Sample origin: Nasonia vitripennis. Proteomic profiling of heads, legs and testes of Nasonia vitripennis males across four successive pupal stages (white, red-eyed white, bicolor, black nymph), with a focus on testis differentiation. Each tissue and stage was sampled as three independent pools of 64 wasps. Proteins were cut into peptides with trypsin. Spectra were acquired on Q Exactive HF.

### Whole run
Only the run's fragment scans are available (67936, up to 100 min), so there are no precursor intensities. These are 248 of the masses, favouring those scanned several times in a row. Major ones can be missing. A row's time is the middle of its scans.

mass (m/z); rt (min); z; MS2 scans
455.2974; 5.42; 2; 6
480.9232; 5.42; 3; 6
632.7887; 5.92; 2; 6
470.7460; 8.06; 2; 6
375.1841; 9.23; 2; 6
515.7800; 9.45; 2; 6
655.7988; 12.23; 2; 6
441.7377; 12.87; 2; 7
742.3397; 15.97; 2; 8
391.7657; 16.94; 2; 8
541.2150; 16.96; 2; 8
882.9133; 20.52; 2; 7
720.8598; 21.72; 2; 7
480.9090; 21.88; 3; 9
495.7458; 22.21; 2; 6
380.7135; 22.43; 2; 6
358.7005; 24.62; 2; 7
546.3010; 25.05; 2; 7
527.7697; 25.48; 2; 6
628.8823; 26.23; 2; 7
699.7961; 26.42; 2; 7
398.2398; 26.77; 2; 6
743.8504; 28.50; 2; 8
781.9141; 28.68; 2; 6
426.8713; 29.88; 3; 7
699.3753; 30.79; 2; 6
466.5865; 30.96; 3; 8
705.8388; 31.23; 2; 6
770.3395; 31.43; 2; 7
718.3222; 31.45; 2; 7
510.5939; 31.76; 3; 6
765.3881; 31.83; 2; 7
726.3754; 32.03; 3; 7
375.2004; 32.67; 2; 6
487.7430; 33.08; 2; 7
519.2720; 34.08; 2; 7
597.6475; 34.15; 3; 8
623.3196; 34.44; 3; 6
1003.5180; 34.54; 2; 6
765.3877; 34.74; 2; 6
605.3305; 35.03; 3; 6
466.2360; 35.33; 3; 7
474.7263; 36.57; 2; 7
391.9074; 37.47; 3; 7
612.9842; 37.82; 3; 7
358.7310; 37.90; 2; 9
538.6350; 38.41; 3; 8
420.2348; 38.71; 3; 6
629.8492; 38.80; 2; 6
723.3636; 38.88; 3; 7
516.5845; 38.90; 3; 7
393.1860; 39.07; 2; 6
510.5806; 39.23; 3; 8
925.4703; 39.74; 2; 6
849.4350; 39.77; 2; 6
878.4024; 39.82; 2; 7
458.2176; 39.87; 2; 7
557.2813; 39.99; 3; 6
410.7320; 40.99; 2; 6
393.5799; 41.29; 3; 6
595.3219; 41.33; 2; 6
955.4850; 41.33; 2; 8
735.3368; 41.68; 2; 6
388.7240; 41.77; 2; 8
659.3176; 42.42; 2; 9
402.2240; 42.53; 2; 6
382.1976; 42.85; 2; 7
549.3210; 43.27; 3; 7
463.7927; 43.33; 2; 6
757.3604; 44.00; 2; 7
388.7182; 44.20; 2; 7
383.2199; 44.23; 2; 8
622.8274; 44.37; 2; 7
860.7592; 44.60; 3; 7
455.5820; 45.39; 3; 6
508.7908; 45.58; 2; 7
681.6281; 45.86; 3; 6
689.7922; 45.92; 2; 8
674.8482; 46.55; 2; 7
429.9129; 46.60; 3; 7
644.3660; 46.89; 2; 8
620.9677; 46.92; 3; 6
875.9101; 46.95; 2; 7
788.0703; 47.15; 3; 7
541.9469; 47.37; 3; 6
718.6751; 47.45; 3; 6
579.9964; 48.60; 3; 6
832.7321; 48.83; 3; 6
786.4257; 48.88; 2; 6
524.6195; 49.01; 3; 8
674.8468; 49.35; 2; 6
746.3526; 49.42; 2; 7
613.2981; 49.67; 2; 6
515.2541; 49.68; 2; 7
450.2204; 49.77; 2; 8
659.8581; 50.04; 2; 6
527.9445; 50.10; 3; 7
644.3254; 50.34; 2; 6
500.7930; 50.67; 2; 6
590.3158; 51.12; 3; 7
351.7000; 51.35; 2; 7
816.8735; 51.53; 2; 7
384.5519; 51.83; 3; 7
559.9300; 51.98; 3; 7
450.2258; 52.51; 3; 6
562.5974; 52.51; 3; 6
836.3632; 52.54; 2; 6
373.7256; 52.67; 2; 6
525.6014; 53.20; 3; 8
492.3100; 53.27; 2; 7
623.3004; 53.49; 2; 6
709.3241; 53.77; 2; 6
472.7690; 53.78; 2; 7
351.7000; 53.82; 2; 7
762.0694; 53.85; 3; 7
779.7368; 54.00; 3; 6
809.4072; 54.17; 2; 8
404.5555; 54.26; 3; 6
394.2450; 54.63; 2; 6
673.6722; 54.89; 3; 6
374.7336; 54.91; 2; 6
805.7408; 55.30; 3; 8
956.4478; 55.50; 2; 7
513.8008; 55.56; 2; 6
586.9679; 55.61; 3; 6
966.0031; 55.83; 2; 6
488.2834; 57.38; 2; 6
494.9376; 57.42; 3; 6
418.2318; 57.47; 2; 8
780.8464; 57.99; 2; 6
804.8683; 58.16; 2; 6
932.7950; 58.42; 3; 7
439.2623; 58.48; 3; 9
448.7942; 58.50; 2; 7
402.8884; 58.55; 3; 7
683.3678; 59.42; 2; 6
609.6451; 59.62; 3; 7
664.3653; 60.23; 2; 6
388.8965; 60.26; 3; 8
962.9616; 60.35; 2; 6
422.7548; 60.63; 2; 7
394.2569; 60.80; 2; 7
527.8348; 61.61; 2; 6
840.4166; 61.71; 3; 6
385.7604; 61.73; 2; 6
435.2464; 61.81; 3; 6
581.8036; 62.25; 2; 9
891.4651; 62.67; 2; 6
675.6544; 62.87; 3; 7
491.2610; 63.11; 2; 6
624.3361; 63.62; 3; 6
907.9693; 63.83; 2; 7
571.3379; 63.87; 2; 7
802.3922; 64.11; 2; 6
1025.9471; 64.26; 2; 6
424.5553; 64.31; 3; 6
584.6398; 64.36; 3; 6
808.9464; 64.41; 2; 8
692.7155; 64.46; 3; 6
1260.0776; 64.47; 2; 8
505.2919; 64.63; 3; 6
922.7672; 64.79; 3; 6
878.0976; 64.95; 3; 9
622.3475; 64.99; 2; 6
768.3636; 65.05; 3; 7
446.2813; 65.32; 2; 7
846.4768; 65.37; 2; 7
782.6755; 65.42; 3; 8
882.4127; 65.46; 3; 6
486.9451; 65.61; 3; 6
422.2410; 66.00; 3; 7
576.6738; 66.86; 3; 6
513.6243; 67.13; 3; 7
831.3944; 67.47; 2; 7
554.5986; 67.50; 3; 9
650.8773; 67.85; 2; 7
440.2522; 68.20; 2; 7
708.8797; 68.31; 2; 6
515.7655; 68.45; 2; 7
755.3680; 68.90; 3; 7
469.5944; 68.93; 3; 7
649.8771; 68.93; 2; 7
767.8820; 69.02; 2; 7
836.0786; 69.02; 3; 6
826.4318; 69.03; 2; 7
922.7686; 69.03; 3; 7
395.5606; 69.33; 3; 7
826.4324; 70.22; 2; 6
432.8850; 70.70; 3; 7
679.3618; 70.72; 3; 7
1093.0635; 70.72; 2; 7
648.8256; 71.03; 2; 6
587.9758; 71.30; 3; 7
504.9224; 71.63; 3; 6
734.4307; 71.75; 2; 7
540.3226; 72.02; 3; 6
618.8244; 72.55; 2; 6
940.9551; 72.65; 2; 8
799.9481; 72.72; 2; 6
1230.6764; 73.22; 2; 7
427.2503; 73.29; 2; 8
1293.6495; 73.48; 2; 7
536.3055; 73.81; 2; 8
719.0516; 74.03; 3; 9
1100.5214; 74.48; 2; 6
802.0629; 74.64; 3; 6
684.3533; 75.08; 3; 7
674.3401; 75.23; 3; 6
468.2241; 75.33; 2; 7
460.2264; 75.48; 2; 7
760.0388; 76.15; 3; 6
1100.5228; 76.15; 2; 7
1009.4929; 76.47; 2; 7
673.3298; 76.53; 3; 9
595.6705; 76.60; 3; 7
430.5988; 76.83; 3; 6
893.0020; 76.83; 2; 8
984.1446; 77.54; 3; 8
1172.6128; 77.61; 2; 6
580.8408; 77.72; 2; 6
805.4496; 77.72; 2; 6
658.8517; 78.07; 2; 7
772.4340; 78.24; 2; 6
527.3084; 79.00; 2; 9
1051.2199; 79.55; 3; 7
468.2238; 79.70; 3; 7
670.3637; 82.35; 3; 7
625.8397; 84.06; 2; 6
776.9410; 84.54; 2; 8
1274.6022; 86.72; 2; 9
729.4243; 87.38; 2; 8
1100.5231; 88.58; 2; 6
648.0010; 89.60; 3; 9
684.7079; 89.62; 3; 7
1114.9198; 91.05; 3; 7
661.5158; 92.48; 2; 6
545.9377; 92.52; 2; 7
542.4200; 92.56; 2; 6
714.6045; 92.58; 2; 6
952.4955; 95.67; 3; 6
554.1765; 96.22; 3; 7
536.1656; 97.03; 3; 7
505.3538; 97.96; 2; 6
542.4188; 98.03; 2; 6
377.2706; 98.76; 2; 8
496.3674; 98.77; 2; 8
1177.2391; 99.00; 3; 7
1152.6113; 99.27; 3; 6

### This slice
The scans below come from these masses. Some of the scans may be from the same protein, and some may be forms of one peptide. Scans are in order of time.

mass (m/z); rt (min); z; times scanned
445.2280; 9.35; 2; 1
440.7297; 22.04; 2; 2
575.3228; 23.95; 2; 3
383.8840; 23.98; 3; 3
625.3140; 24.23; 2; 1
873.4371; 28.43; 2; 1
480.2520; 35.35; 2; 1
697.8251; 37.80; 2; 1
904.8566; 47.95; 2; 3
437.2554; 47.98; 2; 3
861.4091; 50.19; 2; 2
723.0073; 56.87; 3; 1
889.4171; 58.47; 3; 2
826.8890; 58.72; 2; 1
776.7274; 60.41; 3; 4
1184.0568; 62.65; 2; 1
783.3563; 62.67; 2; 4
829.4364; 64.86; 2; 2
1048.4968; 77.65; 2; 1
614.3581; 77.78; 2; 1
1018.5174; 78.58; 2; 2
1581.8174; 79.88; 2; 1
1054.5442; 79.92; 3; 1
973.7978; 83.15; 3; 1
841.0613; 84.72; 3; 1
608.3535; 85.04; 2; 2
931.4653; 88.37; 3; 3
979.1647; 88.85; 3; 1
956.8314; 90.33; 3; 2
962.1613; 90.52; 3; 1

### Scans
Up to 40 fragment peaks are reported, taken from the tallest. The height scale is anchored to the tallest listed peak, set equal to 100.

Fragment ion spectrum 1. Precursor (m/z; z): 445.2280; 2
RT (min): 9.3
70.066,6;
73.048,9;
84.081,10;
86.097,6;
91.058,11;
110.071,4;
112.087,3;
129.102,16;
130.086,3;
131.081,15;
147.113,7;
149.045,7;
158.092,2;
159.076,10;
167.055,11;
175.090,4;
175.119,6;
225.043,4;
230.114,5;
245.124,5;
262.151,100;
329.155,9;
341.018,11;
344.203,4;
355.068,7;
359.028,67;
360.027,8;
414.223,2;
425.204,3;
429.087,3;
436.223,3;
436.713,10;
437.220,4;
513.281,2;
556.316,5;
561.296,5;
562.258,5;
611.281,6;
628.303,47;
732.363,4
Peak assignments:
175.119,y1
262.151,y2
561.296,y5
329.155,b3
513.281,b5
628.303,b6
158.092,y1-NH3
245.124,y2-NH3
611.281,b6-NH3
436.223,precursor-H2O 2+
436.713,precursor-NH3 2+
86.097,Imm-L/I
112.087,Imm-R-NH3
Ranked matches:
1. RGDALDSR	99%
Protein: Bleomycin hydrolase (100117484, A0A7M7G134)

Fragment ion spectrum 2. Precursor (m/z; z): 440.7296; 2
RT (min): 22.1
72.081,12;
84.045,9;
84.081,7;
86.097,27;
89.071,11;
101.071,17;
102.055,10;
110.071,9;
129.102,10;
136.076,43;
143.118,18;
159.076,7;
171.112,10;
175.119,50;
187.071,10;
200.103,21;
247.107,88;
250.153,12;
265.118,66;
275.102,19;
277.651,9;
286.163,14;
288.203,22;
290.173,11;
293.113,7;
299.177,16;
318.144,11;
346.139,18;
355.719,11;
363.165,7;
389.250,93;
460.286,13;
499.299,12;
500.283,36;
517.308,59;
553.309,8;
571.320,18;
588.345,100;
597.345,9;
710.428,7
Peak assignments:
175.119,y1
288.203,y2
389.250,y3
517.308,y4
588.345,y5
293.113,b2
499.299,y4-H2O
500.283,y4-NH3
250.153,y4-H2O 2+
571.320,y5-NH3
286.163,y5-NH3 2+
275.102,b2-H2O
346.139,b3-H2O
102.055,a1
265.118,a2
200.103,int(AQ)
363.165,int(YAQ)
84.045,Imm-E-H2O
86.097,Imm-L/I
101.071,Imm-Q
136.076,Imm-Y
Ranked matches:
1. EYAQTLR	99%
Protein: Bleomycin hydrolase (100117484, A0A7M7G134)

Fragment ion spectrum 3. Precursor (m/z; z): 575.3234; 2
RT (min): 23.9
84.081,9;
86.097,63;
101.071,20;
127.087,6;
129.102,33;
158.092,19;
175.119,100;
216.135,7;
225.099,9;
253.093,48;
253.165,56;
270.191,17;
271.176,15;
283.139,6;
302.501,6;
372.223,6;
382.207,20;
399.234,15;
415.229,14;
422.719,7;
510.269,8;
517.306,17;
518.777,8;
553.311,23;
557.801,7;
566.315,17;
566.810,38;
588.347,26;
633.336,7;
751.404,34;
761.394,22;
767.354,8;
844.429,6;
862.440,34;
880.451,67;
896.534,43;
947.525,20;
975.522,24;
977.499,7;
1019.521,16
Relative to scan 2, this peptide measures about 269.19 Da heavier. Shared peaks include scan 2's y1, y4 and y5.
Peak assignments:
175.119,y1
517.306,y4
588.347,y5
751.404,y6
880.451,y7
518.777,y8 2+
270.191,b2
399.234,b3
633.336,b5
761.394,b6
862.440,b7
975.522,b8
158.092,y1-NH3
271.176,y2-NH3
372.223,y3-NH3
1019.521,y8-NH3
510.269,y8-NH3 2+
253.165,b2-NH3
382.207,b3-NH3
844.429,b7-H2O
422.719,b7-H2O 2+
947.525,a8
566.315,precursor-H2O 2+
566.810,precursor-NH3 2+
86.097,Imm-L/I
101.071,Imm-Q
Ranked matches:
1. LREYAQTLR	99%
Protein: Bleomycin hydrolase (100117484, A0A7M7G134)

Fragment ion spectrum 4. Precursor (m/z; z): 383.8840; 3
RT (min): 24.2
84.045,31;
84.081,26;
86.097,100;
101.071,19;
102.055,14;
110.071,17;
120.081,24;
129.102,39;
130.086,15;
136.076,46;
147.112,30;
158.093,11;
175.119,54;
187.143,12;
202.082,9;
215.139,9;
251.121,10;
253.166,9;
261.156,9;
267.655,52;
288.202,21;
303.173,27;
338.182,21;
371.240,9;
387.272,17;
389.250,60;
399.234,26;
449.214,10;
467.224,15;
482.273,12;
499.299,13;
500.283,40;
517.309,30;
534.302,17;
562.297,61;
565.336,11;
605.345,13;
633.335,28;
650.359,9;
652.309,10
Same neutral mass as scan 3, in a different charge state and at about the same time. Recurring here: scan 3's b3, b5, y1 and y4.
Peak assignments:
175.119,y1
288.202,y2
389.250,y3
517.309,y4
399.234,b3
562.297,b4
633.335,b5
158.093,y1-NH3
499.299,y4-H2O
500.283,y4-NH3
253.166,b2-NH3
371.240,a3
534.302,a4
187.143,int(TL-CO)
215.139,int(TL)
449.214,int(REY)
84.045,Imm-E-H2O
86.097,Imm-L/I
101.071,Imm-Q
102.055,Imm-E
136.076,Imm-Y
Ranked matches:
1. LREYAQTLR	99%
Protein: Bleomycin hydrolase (100117484, A0A7M7G134)

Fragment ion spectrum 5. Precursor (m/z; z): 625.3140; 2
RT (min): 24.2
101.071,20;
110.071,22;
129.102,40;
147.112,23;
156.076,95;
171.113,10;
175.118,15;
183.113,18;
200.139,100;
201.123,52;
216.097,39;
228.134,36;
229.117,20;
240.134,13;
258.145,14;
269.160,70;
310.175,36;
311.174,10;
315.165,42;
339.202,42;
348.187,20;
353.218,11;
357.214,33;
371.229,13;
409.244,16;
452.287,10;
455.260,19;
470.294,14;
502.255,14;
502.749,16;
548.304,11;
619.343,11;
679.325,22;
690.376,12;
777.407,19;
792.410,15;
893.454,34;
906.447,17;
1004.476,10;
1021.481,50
Peak assignments:
147.112,y1
679.325,y6
792.410,y7
893.454,y8
229.117,b2
129.102,y1-H2O
1004.476,y9-NH3
502.255,y9-H2O 2+
502.749,y9-NH3 2+
201.123,a2
101.071,Imm-Q
Ranked matches:
1. DLQTLSDDSKK	90%
Protein: phenylalanine--tRNA ligase (100124102, A0A7M7G8T4)
Further peaks fit a co-eluting peptide: NLDESAATVSNK [z=2] - b2 228.134, y3 348.187, y5 548.304, y6 619.343, y7 690.376, y8 777.407, y9 906.447, y10 1021.481

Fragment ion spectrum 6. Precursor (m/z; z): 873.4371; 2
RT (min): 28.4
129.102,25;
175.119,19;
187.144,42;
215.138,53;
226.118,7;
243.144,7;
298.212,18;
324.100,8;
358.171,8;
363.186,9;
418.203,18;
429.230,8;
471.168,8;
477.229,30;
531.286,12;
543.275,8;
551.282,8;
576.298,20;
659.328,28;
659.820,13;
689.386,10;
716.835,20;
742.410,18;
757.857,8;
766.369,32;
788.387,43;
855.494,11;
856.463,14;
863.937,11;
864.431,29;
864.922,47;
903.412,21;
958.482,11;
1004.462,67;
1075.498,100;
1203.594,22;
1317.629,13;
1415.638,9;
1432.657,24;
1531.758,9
Peak assignments:
175.119,y1
418.203,y3
531.286,y4
788.387,y6
903.412,y7
1004.462,y8
1075.498,y9
1203.594,y10
1317.629,y11
1432.657,y12
716.835,y12 2+
766.369,y13 2+
215.138,b2
429.230,b4
543.275,b5
742.410,b7
958.482,b9
1415.638,y12-NH3
757.857,y13-NH3 2+
187.144,a2
864.431,precursor-H2O 2+
864.922,precursor-NH3 2+
243.144,int(NK)
358.171,int(DNK)
Ranked matches:
1. TLVDNKATDEQINER	99%
Protein: Bleomycin hydrolase (100117484, A0A7M7G134)

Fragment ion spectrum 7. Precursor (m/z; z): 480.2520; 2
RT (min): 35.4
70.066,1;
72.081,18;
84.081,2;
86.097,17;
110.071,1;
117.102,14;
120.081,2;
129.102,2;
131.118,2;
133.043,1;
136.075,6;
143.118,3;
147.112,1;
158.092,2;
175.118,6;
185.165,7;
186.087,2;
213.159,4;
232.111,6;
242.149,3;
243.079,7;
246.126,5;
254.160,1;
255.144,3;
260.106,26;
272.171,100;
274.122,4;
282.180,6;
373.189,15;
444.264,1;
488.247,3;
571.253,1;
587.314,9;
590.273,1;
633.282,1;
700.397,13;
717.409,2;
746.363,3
Peak assignments:
175.118,y1
272.171,y2
488.247,y4
587.314,y5
700.397,y6
260.106,b2
373.189,b3
158.092,y1-NH3
254.160,y2-H2O
255.144,y2-NH3
232.111,a2
185.165,int(LV-CO)
213.159,int(LV)
246.126,int(C(+57.02)L-CO)
274.122,int(C(+57.02)L)
70.066,Imm-P
72.081,Imm-V
86.097,Imm-L/I
133.043,Imm-C(cam)
Ranked matches:
1. VC(+57.02)LVTDPR	99%
Protein: Bleomycin hydrolase (100117484, A0A7M7G134)

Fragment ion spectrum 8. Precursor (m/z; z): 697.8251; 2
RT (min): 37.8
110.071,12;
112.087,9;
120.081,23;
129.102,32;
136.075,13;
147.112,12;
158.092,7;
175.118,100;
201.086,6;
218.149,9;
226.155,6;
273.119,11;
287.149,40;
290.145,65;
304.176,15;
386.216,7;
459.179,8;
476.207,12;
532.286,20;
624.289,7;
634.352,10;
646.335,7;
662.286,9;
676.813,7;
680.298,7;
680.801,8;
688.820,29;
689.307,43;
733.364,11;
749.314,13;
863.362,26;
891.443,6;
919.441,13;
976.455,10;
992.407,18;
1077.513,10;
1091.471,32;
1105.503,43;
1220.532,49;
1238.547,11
Peak assignments:
175.118,y1
290.145,y2
476.207,y4
662.286,y5
749.314,y6
863.362,y7
992.407,y8
1091.471,y9
624.289,y10 2+
304.176,b2
532.286,b4
646.335,b5
733.364,b6
919.441,b7
976.455,b8
1105.503,b9
1220.532,b10
158.092,y1-NH3
273.119,y2-NH3
459.179,y4-NH3
287.149,b2-NH3
386.216,b3-NH3
891.443,a7
1077.513,a9
688.820,precursor-H2O 2+
689.307,precursor-NH3 2+
112.087,Imm-R-NH3
120.081,Imm-F
Ranked matches:
1. FRVENSWGEDR	99%
Protein: Bleomycin hydrolase (100117484, A0A7M7G134)

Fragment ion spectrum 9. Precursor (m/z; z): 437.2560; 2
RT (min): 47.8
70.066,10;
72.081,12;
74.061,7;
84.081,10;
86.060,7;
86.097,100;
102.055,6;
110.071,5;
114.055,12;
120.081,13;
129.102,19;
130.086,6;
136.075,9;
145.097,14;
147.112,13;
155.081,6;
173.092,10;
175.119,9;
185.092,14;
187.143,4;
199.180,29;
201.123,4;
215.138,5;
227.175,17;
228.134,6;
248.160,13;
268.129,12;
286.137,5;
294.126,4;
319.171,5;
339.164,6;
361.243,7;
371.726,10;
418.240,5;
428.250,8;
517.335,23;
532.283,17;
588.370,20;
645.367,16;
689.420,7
Peak assignments:
147.112,y1
248.160,y2
361.243,y3
517.335,y5
588.370,y6
689.420,y7
114.055,b1
185.092,b2
286.137,b3
129.102,y1-H2O
130.086,y1-NH3
371.726,y8-H2O 2+
268.129,b3-H2O
339.164,b4-H2O
86.060,a1
428.250,precursor-H2O 2+
145.097,int(AT-CO)
155.081,int(AT-H2O)
173.092,int(AT)
187.143,int(LT-CO)
215.138,int(LT)
228.134,int(AGV)
72.081,Imm-V
74.061,Imm-T
84.081,Imm-K-NH3
86.097,Imm-L/I
Ranked matches:
1. (+42.01)-AATAGVLTK	99%
Protein: Bleomycin hydrolase (100117484, A0A7M7G134)

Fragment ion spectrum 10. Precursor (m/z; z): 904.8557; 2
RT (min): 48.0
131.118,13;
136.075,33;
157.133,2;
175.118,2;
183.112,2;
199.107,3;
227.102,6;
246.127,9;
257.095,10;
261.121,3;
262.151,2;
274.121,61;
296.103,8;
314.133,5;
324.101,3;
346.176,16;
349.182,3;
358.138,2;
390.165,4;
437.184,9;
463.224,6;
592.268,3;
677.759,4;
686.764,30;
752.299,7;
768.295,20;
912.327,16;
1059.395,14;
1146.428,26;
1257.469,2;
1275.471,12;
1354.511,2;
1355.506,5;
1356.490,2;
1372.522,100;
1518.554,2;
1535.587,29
Peak assignments:
175.118,y1
262.151,y2
349.182,y3
463.224,y4
592.268,y5
752.299,y6
912.327,y7
1059.395,y8
1146.428,y9
1275.471,y10
1372.522,y11
686.764,y11 2+
1535.587,y12
768.295,y12 2+
274.121,b2
437.184,b3
1257.469,y10-H2O
1354.511,y11-H2O
1355.506,y11-NH3
677.759,y11-H2O 2+
1518.554,y12-NH3
246.127,a2
199.107,int(PE-CO)
227.102,int(PE)
261.121,int(YP)
296.103,int(C(+57.02)Y-CO)
314.133,int(PES)
324.101,int(C(+57.02)Y)
390.165,int(YPE)
136.075,Imm-Y
Ranked matches:
1. IC(+57.02)YPESFC(+57.02)C(+57.02)ENSSR	99%
Protein: Bleomycin hydrolase (100117484, A0A7M7G134)

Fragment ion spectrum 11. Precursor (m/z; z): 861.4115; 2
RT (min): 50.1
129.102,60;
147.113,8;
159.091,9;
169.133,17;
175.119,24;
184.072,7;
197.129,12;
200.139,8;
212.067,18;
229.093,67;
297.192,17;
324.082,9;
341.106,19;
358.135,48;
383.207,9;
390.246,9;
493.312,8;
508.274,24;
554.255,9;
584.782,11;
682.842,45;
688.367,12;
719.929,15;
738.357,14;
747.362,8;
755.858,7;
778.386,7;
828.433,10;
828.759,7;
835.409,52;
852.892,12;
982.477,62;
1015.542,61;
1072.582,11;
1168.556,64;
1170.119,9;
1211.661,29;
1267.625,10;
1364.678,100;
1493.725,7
Peak assignments:
175.119,y1
390.246,y3
778.386,y6
835.409,y7
982.477,y8
1168.556,y9
584.782,y9 2+
1267.625,y10
1364.678,y11
682.842,y11 2+
1493.725,y12
747.362,y12 2+
229.093,b2
358.135,b3
554.255,b5
738.357,y12-H2O 2+
212.067,b2-NH3
341.106,b3-NH3
852.892,precursor-NH3 2+
169.133,int(PV-CO)
197.129,int(PV)
383.207,int(PVW)
159.091,Imm-W
Ranked matches:
1. NNEPVWFGC(+57.02)EVSKR	90%
Protein: Bleomycin hydrolase (100117484, A0A7M7G134)

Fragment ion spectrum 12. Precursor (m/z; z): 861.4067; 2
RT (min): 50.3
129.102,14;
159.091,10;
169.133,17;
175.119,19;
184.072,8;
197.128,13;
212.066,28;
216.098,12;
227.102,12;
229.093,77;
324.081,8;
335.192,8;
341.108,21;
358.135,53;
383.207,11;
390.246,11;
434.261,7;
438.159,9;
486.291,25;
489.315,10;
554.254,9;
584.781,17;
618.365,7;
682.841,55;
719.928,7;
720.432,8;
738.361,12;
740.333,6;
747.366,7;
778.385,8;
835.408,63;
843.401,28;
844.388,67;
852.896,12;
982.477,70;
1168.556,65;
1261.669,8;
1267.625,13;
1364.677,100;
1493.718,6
The same precursor as scan 11 and at about the same time. Shared peaks include that scan's y8, y9, y9 2+, y10, y11, y11 2+, y12 and y12 2+.
Peak assignments:
175.119,y1
390.246,y3
489.315,y4
778.385,y6
835.408,y7
982.477,y8
1168.556,y9
584.781,y9 2+
1267.625,y10
1364.677,y11
682.841,y11 2+
1493.718,y12
747.366,y12 2+
229.093,b2
358.135,b3
554.254,b5
740.333,b6
738.361,y12-H2O 2+
212.066,b2-NH3
341.108,b3-NH3
438.159,b4-NH3
852.896,precursor-NH3 2+
169.133,int(PV-CO)
197.128,int(PV)
227.102,int(EP)
383.207,int(PVW)
159.091,Imm-W
Ranked matches:
1. NNEPVWFGC(+57.02)EVSKR	99%
Protein: Bleomycin hydrolase (100117484, A0A7M7G134)

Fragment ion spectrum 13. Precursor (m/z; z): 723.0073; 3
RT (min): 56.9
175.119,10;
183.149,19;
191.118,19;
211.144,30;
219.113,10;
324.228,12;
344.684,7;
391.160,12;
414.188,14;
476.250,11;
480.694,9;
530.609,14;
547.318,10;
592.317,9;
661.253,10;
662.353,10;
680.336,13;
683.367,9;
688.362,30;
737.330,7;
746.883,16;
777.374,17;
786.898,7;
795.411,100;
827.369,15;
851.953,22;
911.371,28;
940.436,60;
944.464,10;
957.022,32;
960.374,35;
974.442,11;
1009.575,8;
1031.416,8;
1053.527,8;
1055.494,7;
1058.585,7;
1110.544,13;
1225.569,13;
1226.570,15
Peak assignments:
944.464,y8
911.371,b8
1055.494,y9-NH3
777.374,y14-H2O 2+
Ranked matches:
1. HDEVDSLDLAQNFGVDHQK	60%
Protein: phenylalanine--tRNA ligase (100124102, A0A7M7G8T4), if the peptide is right

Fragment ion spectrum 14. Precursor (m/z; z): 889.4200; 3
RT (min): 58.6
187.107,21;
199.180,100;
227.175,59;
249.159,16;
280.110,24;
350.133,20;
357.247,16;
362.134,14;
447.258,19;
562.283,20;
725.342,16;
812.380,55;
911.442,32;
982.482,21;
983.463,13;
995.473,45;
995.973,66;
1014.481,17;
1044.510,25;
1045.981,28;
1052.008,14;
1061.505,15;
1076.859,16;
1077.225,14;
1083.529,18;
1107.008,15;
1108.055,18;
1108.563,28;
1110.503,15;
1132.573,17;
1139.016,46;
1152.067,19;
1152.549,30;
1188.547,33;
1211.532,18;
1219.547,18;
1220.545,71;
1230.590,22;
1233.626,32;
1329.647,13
Peak assignments:
562.283,y5
725.342,y6
812.380,y7
911.442,y8
982.482,y9
1083.529,y10
1230.590,y11
1329.647,y12
1045.981,y19 2+
1139.016,y21 2+
1220.545,y22 2+
227.175,b2
447.258,b4
1110.503,b20 2+
187.107,y2-NH3
1107.008,y21-CH4SO 2+
1188.547,y22-CH4SO 2+
1211.532,y22-H2O 2+
199.180,a2
350.133,int(YGE)
Ranked matches:
1. LLYGESSMTHAM(+15.99)VFTAVSYDKDGK	50%
2. LLYGESSM(+15.99)THAMVFTAVSYDKDGK	45%
Protein: Bleomycin hydrolase (100117484, A0A7M7G134)

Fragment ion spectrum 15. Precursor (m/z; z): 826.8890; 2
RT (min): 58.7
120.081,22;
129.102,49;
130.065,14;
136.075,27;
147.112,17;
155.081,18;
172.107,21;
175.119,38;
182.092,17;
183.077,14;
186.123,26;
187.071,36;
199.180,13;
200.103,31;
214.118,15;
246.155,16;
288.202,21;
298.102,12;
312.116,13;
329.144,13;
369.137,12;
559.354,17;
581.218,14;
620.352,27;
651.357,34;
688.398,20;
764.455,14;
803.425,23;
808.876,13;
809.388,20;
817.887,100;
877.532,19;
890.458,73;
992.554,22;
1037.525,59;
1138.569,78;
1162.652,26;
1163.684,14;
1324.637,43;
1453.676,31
Peak assignments:
175.119,y1
246.155,y2
559.354,y5
688.398,y6
803.425,y7
890.458,y8
1037.525,y9
1138.569,y10
1324.637,y12
1453.676,y13
200.103,b2
329.144,b3
182.092,b2-H2O
183.077,b2-NH3
312.116,b3-NH3
369.137,b4-NH3
172.107,a2
817.887,precursor-H2O 2+
187.071,int(EG)
120.081,Imm-F
Ranked matches:
1. QAEGETFSDESLLAR	99%
Protein: phenylalanine--tRNA ligase (100124102, A0A7M7G8T4)

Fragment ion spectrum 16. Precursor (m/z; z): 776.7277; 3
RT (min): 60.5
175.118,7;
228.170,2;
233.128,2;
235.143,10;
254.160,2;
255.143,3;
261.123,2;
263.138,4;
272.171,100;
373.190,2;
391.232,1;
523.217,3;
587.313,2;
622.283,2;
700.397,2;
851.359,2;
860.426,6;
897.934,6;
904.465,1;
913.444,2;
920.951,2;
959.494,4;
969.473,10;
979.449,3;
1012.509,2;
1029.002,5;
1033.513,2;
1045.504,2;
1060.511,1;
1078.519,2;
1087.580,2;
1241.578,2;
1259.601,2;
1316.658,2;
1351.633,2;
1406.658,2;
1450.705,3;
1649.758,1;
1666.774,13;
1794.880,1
Against scan 7, the neutral mass is about 1368.67 Da heavier. The peaks in common include scan 7's y1, y2, y5 and y6.
Peak assignments:
175.118,y1
272.171,y2
587.313,y5
700.397,y6
860.426,y7
959.494,y8
1087.580,y9
1316.658,y11
969.473,y16 2+
1033.513,y17 2+
263.138,b2
391.232,b3
913.444,b7
1012.509,b8
1241.578,b10
1029.002,b17 2+
254.160,y2-H2O
255.143,y2-NH3
235.143,a2
228.170,int(VK)
233.128,int(PY-CO)
261.123,int(PY)
373.190,int(VC(+57.02)L)
523.217,int(PYFD)
622.283,int(PYFDV)
Ranked matches:
1. YVKPYFDVNDKVC(+57.02)LVTDPR	99%
Protein: Bleomycin hydrolase (100117484, A0A7M7G134)

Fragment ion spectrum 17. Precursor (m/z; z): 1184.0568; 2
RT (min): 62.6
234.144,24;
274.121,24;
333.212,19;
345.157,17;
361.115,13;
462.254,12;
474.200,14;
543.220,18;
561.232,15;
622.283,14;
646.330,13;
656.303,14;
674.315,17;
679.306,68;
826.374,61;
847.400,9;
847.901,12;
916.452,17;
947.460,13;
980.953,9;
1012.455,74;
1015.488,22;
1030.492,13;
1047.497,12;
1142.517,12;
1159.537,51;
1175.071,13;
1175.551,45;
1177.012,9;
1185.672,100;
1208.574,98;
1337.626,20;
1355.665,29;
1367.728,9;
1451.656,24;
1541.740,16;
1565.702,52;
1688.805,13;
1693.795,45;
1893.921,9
Peak assignments:
234.144,y2
333.212,y3
462.254,y4
622.283,y5
679.306,y6
826.374,y7
1012.455,y8
1208.574,y10
1337.626,y11
1451.656,y12
1565.702,y13
1693.795,y14
847.400,y14 2+
1893.921,y16
947.460,y16 2+
1047.497,y18 2+
274.121,b2
345.157,b3
474.200,b4
561.232,b5
674.315,b6
916.452,b8
1030.492,b9
1159.537,b10
1355.665,b12
1541.740,b13
1688.805,b14
543.220,b5-H2O
656.303,b6-H2O
1142.517,b10-NH3
1175.551,precursor-NH3 2+
361.115,int(C(+57.02)AE)
847.901,y14 2+ 13C
Ranked matches:
1. LC(+57.02)AESIKNNEPVWFGC(+57.02)EVSK	99%
Protein: Bleomycin hydrolase (100117484, A0A7M7G134)

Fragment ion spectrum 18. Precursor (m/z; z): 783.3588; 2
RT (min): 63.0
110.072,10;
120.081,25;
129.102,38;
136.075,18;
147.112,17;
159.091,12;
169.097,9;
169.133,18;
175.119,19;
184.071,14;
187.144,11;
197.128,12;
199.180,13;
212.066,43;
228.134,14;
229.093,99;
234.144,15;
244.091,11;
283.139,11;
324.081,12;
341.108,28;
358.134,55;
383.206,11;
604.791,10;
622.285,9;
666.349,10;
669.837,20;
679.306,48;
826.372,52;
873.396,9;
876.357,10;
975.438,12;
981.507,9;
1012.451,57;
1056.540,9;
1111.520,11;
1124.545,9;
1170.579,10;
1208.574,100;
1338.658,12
Relative to scan 12, the neutral mass is about 156.10 Da lighter. The peaks in common include scan 12's b2 and b3. Shifted by that mass: that scan's y3 to 234.144 (y2 here), y6 to 622.285 (y5 here), y7 to 679.306 (y6 here), y8 to 826.372 (y7 here), y9 to 1012.451 (y8 here).
Peak assignments:
147.112,y1
234.144,y2
622.285,y5
679.306,y6
826.372,y7
1012.451,y8
1111.520,y9
1208.574,y10
604.791,y10 2+
229.093,b2
358.134,b3
129.102,y1-H2O
212.066,b2-NH3
341.108,b3-NH3
169.133,int(PV-CO)
197.128,int(PV)
244.091,int(NE)
383.206,int(PVW)
120.081,Imm-F
159.091,Imm-W
Ranked matches:
1. NNEPVWFGC(+57.02)EVSK	99%
Protein: Bleomycin hydrolase (100117484, A0A7M7G134)

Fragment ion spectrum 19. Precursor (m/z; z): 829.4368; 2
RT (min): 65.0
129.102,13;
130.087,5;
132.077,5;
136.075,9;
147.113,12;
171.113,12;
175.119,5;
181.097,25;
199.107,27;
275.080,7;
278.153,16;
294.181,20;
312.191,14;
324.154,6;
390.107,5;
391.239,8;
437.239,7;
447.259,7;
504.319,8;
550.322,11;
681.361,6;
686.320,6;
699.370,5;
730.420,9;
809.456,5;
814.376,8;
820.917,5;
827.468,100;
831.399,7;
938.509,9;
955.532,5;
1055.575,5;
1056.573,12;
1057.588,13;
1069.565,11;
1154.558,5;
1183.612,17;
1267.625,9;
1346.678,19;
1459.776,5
Peak assignments:
147.113,y1
278.153,y2
391.239,y3
504.319,y4
730.420,y6
827.468,y7
955.532,y8
1069.565,y9
1183.612,y10
1346.678,y11
1459.776,y12
199.107,b2
312.191,b3
831.399,b7
1154.558,b10
1267.625,b11
129.102,y1-H2O
130.087,y1-NH3
809.456,y7-H2O
938.509,y8-NH3
181.097,b2-H2O
294.181,b3-H2O
686.320,b6-NH3
814.376,b7-NH3
171.113,a2
820.917,precursor-NH3 2+
324.154,int(PPE)
437.239,int(PPEL)
550.322,int(PPELL)
681.361,int(PPELLM)
136.075,Imm-Y
Ranked matches:
1. PTIYNNQPPELLMK	99%
Protein: Bleomycin hydrolase (100117484, A0A7M7G134)

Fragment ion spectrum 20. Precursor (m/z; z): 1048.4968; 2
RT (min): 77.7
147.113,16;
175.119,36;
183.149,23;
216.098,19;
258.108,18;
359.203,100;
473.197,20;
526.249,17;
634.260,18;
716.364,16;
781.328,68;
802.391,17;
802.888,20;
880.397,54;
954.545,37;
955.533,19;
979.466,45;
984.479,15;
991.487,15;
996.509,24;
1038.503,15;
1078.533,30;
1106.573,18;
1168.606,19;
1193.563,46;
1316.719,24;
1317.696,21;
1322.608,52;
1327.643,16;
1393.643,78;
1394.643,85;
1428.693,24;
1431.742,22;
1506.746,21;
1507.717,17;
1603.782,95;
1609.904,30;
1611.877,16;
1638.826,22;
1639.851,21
Peak assignments:
175.119,y1
359.203,y3
634.260,y5
781.328,y6
880.397,y7
979.466,y8
1078.533,y9
1193.563,y10
1322.608,y11
1393.643,y12
1603.782,y14
802.391,y14 2+
258.108,b3-H2O
473.197,b5-H2O
216.098,int(TN)
526.249,int(PIAED)
802.888,y14 2+ 13C
1394.643,y12 13C
Ranked matches:
1. TSSTNPIAEDVVVFC(+57.02)DPSR isolated at M+2	99%
Protein: phenylalanine--tRNA ligase (100124102, A0A7M7G8T4)

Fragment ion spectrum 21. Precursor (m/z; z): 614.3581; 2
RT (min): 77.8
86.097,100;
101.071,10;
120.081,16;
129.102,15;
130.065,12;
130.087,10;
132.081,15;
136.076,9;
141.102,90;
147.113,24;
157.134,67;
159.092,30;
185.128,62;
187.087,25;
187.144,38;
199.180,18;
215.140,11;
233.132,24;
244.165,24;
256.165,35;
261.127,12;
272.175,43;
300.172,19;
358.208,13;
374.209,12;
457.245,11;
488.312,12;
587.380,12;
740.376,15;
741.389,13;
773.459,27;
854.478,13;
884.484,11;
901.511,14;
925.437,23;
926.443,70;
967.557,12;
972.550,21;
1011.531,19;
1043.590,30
Peak assignments:
147.113,y1
488.312,y4
587.380,y5
773.459,y6
901.511,y7
972.550,y8
1043.590,y9
185.128,b2
256.165,b3
129.102,y1-H2O
130.087,y1-NH3
884.484,y7-NH3
157.134,a2
86.097,Imm-L/I
101.071,Imm-Q
159.092,Imm-W
Ranked matches:
1. ALAAQWVELVK	99%
Protein: phenylalanine--tRNA ligase (100124102, A0A7M7G8T4)

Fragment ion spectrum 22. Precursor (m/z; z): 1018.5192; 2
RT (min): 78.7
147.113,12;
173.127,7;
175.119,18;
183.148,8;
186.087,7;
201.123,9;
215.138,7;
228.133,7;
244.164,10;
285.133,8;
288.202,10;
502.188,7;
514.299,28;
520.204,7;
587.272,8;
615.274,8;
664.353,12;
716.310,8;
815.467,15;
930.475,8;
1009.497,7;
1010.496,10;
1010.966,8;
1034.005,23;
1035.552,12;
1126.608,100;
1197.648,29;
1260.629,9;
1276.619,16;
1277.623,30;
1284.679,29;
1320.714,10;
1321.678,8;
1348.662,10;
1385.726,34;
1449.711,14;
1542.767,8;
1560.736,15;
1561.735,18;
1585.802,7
Peak assignments:
175.119,y1
288.202,y2
514.299,y4
815.467,y7
1126.608,y10
1197.648,y11
1284.679,y12
1385.726,y13
520.204,b5-H2O
173.127,int(SL-CO)
201.123,int(SL)
215.138,int(LT)
Ranked matches:
1. SFSESLTSAPVDTSLPELR	90%
Protein: phenylalanine--tRNA ligase (100124102, A0A7M7G8T4)

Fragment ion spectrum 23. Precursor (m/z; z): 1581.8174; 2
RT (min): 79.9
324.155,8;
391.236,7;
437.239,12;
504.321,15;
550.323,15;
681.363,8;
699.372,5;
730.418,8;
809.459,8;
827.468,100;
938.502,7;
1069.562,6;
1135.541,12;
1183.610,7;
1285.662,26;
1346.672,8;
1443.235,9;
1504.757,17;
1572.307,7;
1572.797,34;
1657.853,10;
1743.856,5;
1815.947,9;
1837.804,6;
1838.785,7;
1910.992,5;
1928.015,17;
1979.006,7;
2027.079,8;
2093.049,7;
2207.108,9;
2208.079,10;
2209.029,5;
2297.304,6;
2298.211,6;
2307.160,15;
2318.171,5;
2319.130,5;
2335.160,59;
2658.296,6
Peak assignments:
391.236,y3
504.321,y4
730.418,y6
827.468,y7
1069.562,y9
1183.610,y10
1346.672,y11
1657.853,y14
1928.015,y17
2027.079,y18
1285.662,y23 2+
1443.235,y26 2+
1135.541,b10
1504.757,b14
1815.947,b17
1979.006,b18
2093.049,b19
2207.108,b20
2335.160,b21
2658.296,b24
809.459,y7-H2O
938.502,y8-NH3
1910.992,y17-NH3
2307.160,a21
1572.307,precursor-H2O 2+
1572.797,precursor-NH3 2+
324.155,int(PPE)
437.239,int(PPEL)
550.323,int(PPELL)
681.363,int(PPELLM)
Ranked matches:
1. IYTVDC(+57.02)LGNVVGGRPTIYNNQPPELLMK isolated at M+1	90%
Protein: Bleomycin hydrolase (100117484, A0A7M7G134)

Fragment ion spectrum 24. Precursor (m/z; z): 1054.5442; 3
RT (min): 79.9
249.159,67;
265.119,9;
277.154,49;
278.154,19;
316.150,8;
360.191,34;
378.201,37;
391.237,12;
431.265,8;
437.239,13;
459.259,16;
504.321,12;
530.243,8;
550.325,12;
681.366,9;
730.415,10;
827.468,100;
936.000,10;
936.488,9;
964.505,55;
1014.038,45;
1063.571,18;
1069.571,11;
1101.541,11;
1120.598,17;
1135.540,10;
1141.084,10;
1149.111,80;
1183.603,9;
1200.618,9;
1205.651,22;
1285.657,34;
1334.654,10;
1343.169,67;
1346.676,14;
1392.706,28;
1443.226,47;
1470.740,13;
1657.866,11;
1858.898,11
Compared with scan 19, the neutral mass is about 1503.75 Da heavier. Shared peaks include scan 19's y2, y3, y4, y6, y7, y9, y10 and y11.
Peak assignments:
278.154,y2
391.237,y3
504.321,y4
730.415,y6
827.468,y7
1069.571,y9
1183.603,y10
1346.676,y11
1657.866,y14
936.000,y16 2+
964.505,y17 2+
1014.038,y18 2+
1063.571,y19 2+
1120.598,y20 2+
1149.111,y21 2+
1205.651,y22 2+
1285.657,y23 2+
1343.169,y24 2+
1392.706,y25 2+
1443.226,y26 2+
277.154,b2
378.201,b3
1135.540,b10
1334.654,y24-NH3 2+
360.191,b3-H2O
459.259,b4-H2O
249.159,a2
265.119,int(YT)
316.150,int(TVD)
437.239,int(PPEL)
550.325,int(PPELL)
681.366,int(PPELLM)
Ranked matches:
1. IYTVDC(+57.02)LGNVVGGRPTIYNNQPPELLMK	99%
Protein: Bleomycin hydrolase (100117484, A0A7M7G134)

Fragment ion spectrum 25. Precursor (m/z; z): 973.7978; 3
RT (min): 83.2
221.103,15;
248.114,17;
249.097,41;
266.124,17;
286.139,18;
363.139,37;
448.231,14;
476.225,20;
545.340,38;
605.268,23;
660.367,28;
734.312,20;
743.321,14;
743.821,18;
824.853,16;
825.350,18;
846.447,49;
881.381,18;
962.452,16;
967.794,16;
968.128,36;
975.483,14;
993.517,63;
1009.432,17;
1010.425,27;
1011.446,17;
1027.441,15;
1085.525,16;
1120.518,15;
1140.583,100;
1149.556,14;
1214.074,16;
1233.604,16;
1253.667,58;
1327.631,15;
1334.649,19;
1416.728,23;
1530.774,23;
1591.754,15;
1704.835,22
Peak assignments:
545.340,y4
660.367,y5
846.447,y6
993.517,y7
1140.583,y8
1253.667,y9
1416.728,y10
1530.774,y11
1149.556,y17 2+
1214.074,y18 2+
1327.631,y20 2+
266.124,b2
1027.441,b8
248.114,b2-H2O
249.097,b2-NH3
363.139,b3-NH3
476.225,b4-NH3
605.268,b5-NH3
734.312,b6-NH3
881.381,b7-NH3
1009.432,b8-H2O
1010.425,b8-NH3
743.321,b12-H2O 2+
743.821,b12-NH3 2+
824.853,b13-H2O 2+
825.350,b13-NH3 2+
967.794,precursor-H2O 3+
968.128,precursor-NH3 3+
Ranked matches:
1. QHNLEEFEFSQNYLFFWDKIER	99%
Protein: Bleomycin hydrolase (100117484, A0A7M7G134)

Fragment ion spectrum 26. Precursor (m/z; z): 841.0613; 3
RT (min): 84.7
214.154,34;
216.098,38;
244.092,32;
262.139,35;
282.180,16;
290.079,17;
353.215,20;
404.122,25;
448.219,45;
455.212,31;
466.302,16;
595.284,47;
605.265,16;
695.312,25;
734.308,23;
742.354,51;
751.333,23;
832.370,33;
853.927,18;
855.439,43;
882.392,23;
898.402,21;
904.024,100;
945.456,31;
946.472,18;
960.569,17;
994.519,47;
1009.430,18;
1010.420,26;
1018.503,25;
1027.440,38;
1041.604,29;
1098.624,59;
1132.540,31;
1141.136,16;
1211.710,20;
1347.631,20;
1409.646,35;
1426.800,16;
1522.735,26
Compared with scan 25, this peptide measures about 398.21 Da lighter. The peaks in common include that scan's b8. Shifted by that mass: that scan's y9 to 855.439 (y6 here), y10 to 1018.503 (y7 here), y11 to 1132.540 (y8 here).
Peak assignments:
262.139,y2
448.219,y3
595.284,y4
742.354,y5
855.439,y6
1018.503,y7
1132.540,y8
1347.631,y10
751.333,b6
898.402,b7
1027.440,b8
695.312,b11 2+
216.098,y3-NH3 2+
605.265,b5-NH3
734.308,b6-NH3
1009.430,b8-H2O
1010.420,b8-NH3
Ranked matches:
1. QHNLEEFEFSQNYLFFWDK	90%
Protein: Bleomycin hydrolase (100117484, A0A7M7G134)
Further peaks fit a co-eluting peptide: QITEMLPGILSQLGPEGLTQLKR [z=3] - y9 1041.604, y10 1098.624, y11 1211.710, y13 1426.800

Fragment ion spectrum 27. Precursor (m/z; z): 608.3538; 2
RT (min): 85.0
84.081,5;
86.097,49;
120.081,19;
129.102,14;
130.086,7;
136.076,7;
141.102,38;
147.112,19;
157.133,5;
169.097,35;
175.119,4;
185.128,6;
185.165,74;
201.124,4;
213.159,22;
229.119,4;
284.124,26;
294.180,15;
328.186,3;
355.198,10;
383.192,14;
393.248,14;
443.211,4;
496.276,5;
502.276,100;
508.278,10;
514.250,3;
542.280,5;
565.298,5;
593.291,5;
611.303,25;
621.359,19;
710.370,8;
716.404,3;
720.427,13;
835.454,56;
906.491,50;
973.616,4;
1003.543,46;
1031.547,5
Peak assignments:
147.112,y1
294.180,y2
393.248,y3
508.278,y4
621.359,y5
720.427,y6
835.454,y7
906.491,y8
1003.543,y9
502.276,y9 2+
213.159,b2
496.276,b5
129.102,y1-H2O
130.086,y1-NH3
185.165,a2
141.102,int(PA-CO)
169.097,int(PA)
201.124,int(LD-CO)
229.119,int(LD)
284.124,int(PAD)
328.186,int(DVL)
383.192,int(VPAD)
443.211,int(DVLD)
611.303,int(PADVLD)
84.081,Imm-K-NH3
86.097,Imm-L/I
120.081,Imm-F
Ranked matches:
1. LVPADVLDVFK	99%
Protein: Bleomycin hydrolase (100117484, A0A7M7G134)

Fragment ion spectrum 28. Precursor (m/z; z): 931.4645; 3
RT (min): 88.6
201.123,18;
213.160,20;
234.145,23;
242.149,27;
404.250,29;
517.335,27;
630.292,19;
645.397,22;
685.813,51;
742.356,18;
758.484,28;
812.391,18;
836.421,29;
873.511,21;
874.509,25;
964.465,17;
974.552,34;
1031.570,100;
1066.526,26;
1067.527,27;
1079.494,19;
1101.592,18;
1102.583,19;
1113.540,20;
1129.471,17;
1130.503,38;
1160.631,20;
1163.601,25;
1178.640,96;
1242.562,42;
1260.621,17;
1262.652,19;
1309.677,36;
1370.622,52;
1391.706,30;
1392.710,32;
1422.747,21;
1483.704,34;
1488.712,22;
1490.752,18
Peak assignments:
234.145,y2
404.250,y4
517.335,y5
645.397,y6
758.484,y7
873.511,y8
974.552,y9
1031.570,y10
1178.640,y11
1309.677,y12
242.149,b3
964.465,b9
1079.494,b10
1242.562,b11
1370.622,b12
685.813,b12 2+
1483.704,b13
742.356,b13 2+
1160.631,y11-H2O
201.123,int(LS)
Ranked matches:
1. AGIEDIEVHDYQLMFGTDIQLGLSK	99%
Protein: Bleomycin hydrolase (100117484, A0A7M7G134)

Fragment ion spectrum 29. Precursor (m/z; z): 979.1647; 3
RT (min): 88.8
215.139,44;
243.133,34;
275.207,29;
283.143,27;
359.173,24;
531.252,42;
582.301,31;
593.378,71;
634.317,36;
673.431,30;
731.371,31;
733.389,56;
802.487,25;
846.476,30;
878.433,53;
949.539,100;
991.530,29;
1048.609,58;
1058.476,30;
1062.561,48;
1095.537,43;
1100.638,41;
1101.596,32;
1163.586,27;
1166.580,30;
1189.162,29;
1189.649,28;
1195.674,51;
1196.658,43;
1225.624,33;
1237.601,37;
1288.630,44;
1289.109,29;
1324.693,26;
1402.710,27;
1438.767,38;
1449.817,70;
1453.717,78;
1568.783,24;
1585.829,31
Peak assignments:
275.207,y2
673.431,y6
949.539,y8
1048.609,y9
1195.674,y10
1324.693,y11
1438.767,y12
1585.829,y13
634.317,b6
733.389,b7
846.476,b8
1163.586,b11
582.301,b11 2+
1568.783,y13-NH3
283.143,b3-H2O
Ranked matches:
1. GDKGYLVLTSEWFNEFVFEAVIDKK isolated at M+1	98%
Protein: Bleomycin hydrolase (100117484, A0A7M7G134)

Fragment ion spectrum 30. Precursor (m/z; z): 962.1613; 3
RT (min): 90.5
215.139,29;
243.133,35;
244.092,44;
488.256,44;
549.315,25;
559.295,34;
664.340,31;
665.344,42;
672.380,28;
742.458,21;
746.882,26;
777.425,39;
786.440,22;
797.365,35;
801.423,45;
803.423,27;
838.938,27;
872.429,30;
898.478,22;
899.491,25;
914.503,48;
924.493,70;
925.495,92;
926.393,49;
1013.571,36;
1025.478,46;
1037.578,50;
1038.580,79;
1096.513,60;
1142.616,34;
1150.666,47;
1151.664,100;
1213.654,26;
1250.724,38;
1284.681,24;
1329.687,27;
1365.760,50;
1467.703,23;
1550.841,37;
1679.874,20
Peak assignments:
742.458,y6
872.429,y15 2+
Ranked matches:
1. TVNFLLQDPIPDGGQWDM(+15.99)VLNLINR	60%
Protein: Bleomycin hydrolase (100117484, A0A7M7G134), if the peptide is right
Further peaks fit a co-eluting peptide: DQEGQDVLLFIDNIFR [z=2] - b2 244.092, y4 549.315, y5 664.340, y6 777.425, y7 924.493, y8 1037.578, y9 1150.666

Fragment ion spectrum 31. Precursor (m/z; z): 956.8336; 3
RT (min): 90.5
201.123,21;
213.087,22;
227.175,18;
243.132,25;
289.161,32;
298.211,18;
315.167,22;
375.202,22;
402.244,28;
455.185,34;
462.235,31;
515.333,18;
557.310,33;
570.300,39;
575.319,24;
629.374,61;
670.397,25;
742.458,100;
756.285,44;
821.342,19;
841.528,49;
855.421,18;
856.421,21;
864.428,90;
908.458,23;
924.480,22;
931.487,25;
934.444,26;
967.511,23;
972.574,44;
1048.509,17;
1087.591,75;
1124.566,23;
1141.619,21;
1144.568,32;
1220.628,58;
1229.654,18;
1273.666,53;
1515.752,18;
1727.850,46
Peak assignments:
289.161,y2
402.244,y3
515.333,y4
629.374,y5
742.458,y6
841.528,y7
972.574,y8
1087.591,y9
1273.666,y10
1515.752,y13
1727.850,y15
864.428,y15 2+
201.123,b2
315.167,b3
462.235,b4
575.319,b5
931.487,b8
1141.619,b10
855.421,y15-H2O 2+
557.310,b5-H2O
670.397,b6-H2O
213.087,int(DP)
227.175,int(LL)
375.202,int(NFL)
455.185,int(PDGGQ)
Ranked matches:
1. TVNFLLQDPIPDGGQWDMVLNLINR	99%
Protein: Bleomycin hydrolase (100117484, A0A7M7G134)

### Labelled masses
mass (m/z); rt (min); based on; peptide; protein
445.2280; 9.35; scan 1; RGDALDSR; Bleomycin hydrolase (A0A7M7G134)
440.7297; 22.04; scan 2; EYAQTLR; Bleomycin hydrolase (A0A7M7G134)
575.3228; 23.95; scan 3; LREYAQTLR; Bleomycin hydrolase (A0A7M7G134)
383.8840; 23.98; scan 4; LREYAQTLR; Bleomycin hydrolase (A0A7M7G134)
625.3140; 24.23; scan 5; DLQTLSDDSKK; phenylalanine--tRNA ligase (A0A7M7G8T4)
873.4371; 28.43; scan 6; TLVDNKATDEQINER; Bleomycin hydrolase (A0A7M7G134)
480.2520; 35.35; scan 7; VC(+57.02)LVTDPR; Bleomycin hydrolase (A0A7M7G134)
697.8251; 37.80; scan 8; FRVENSWGEDR; Bleomycin hydrolase (A0A7M7G134)
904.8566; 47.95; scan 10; IC(+57.02)YPESFC(+57.02)C(+57.02)ENSSR; Bleomycin hydrolase (A0A7M7G134)
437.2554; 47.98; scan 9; (+42.01)-AATAGVLTK; Bleomycin hydrolase (A0A7M7G134)
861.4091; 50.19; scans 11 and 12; NNEPVWFGC(+57.02)EVSKR; Bleomycin hydrolase (A0A7M7G134)
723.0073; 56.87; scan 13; HDEVDSLDLAQNFGVDHQK (uncertain); phenylalanine--tRNA ligase (A0A7M7G8T4), if the peptide is right
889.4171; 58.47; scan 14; LLYGESSMTHAM(+15.99)VFTAVSYDKDGK (site uncertain); Bleomycin hydrolase (A0A7M7G134)
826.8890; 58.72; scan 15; QAEGETFSDESLLAR; phenylalanine--tRNA ligase (A0A7M7G8T4)
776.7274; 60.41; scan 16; YVKPYFDVNDKVC(+57.02)LVTDPR; Bleomycin hydrolase (A0A7M7G134)
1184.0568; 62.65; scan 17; LC(+57.02)AESIKNNEPVWFGC(+57.02)EVSK; Bleomycin hydrolase (A0A7M7G134)
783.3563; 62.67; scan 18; NNEPVWFGC(+57.02)EVSK; Bleomycin hydrolase (A0A7M7G134)
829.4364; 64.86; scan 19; PTIYNNQPPELLMK; Bleomycin hydrolase (A0A7M7G134)
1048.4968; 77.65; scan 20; TSSTNPIAEDVVVFC(+57.02)DPSR isolated at M+2; phenylalanine--tRNA ligase (A0A7M7G8T4)
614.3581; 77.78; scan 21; ALAAQWVELVK; phenylalanine--tRNA ligase (A0A7M7G8T4)
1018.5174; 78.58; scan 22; SFSESLTSAPVDTSLPELR; phenylalanine--tRNA ligase (A0A7M7G8T4)
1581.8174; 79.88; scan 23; IYTVDC(+57.02)LGNVVGGRPTIYNNQPPELLMK isolated at M+1; Bleomycin hydrolase (A0A7M7G134)
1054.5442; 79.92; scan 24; IYTVDC(+57.02)LGNVVGGRPTIYNNQPPELLMK; Bleomycin hydrolase (A0A7M7G134)
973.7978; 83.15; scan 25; QHNLEEFEFSQNYLFFWDKIER; Bleomycin hydrolase (A0A7M7G134)
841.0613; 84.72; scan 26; QHNLEEFEFSQNYLFFWDK; Bleomycin hydrolase (A0A7M7G134)
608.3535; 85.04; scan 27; LVPADVLDVFK; Bleomycin hydrolase (A0A7M7G134)
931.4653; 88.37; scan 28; AGIEDIEVHDYQLMFGTDIQLGLSK; Bleomycin hydrolase (A0A7M7G134)
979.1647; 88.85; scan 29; GDKGYLVLTSEWFNEFVFEAVIDKK isolated at M+1; Bleomycin hydrolase (A0A7M7G134)
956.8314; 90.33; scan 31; TVNFLLQDPIPDGGQWDMVLNLINR; Bleomycin hydrolase (A0A7M7G134)
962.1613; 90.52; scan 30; TVNFLLQDPIPDGGQWDM(+15.99)VLNLINR (uncertain); Bleomycin hydrolase (A0A7M7G134), if the peptide is right

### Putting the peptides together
- Scans 1, 2, 3, 4, 6, 7, 8, 9, 10, 11, 12, 14, 16, 17, 18, 19, 23, 24, 25, 26, 27, 28, 29 and 31: 21 peptides of Bleomycin hydrolase (100117484, A0A7M7G134). These scans cover residues 2-10, 91-112, 126-158, 165-178, 187-210, 259-277, 285-333, 338-362, 366-389 and 393-439 of its 456 residues. Scan 30 may belong here too.
- Scans 5, 15, 20, 21 and 22: 5 peptides of phenylalanine--tRNA ligase (100124102, A0A7M7G8T4). These scans cover residues 108-118, 142-152, 502-516, 520-538 and 578-596 of its 702 residues. Scan 13 may belong here too.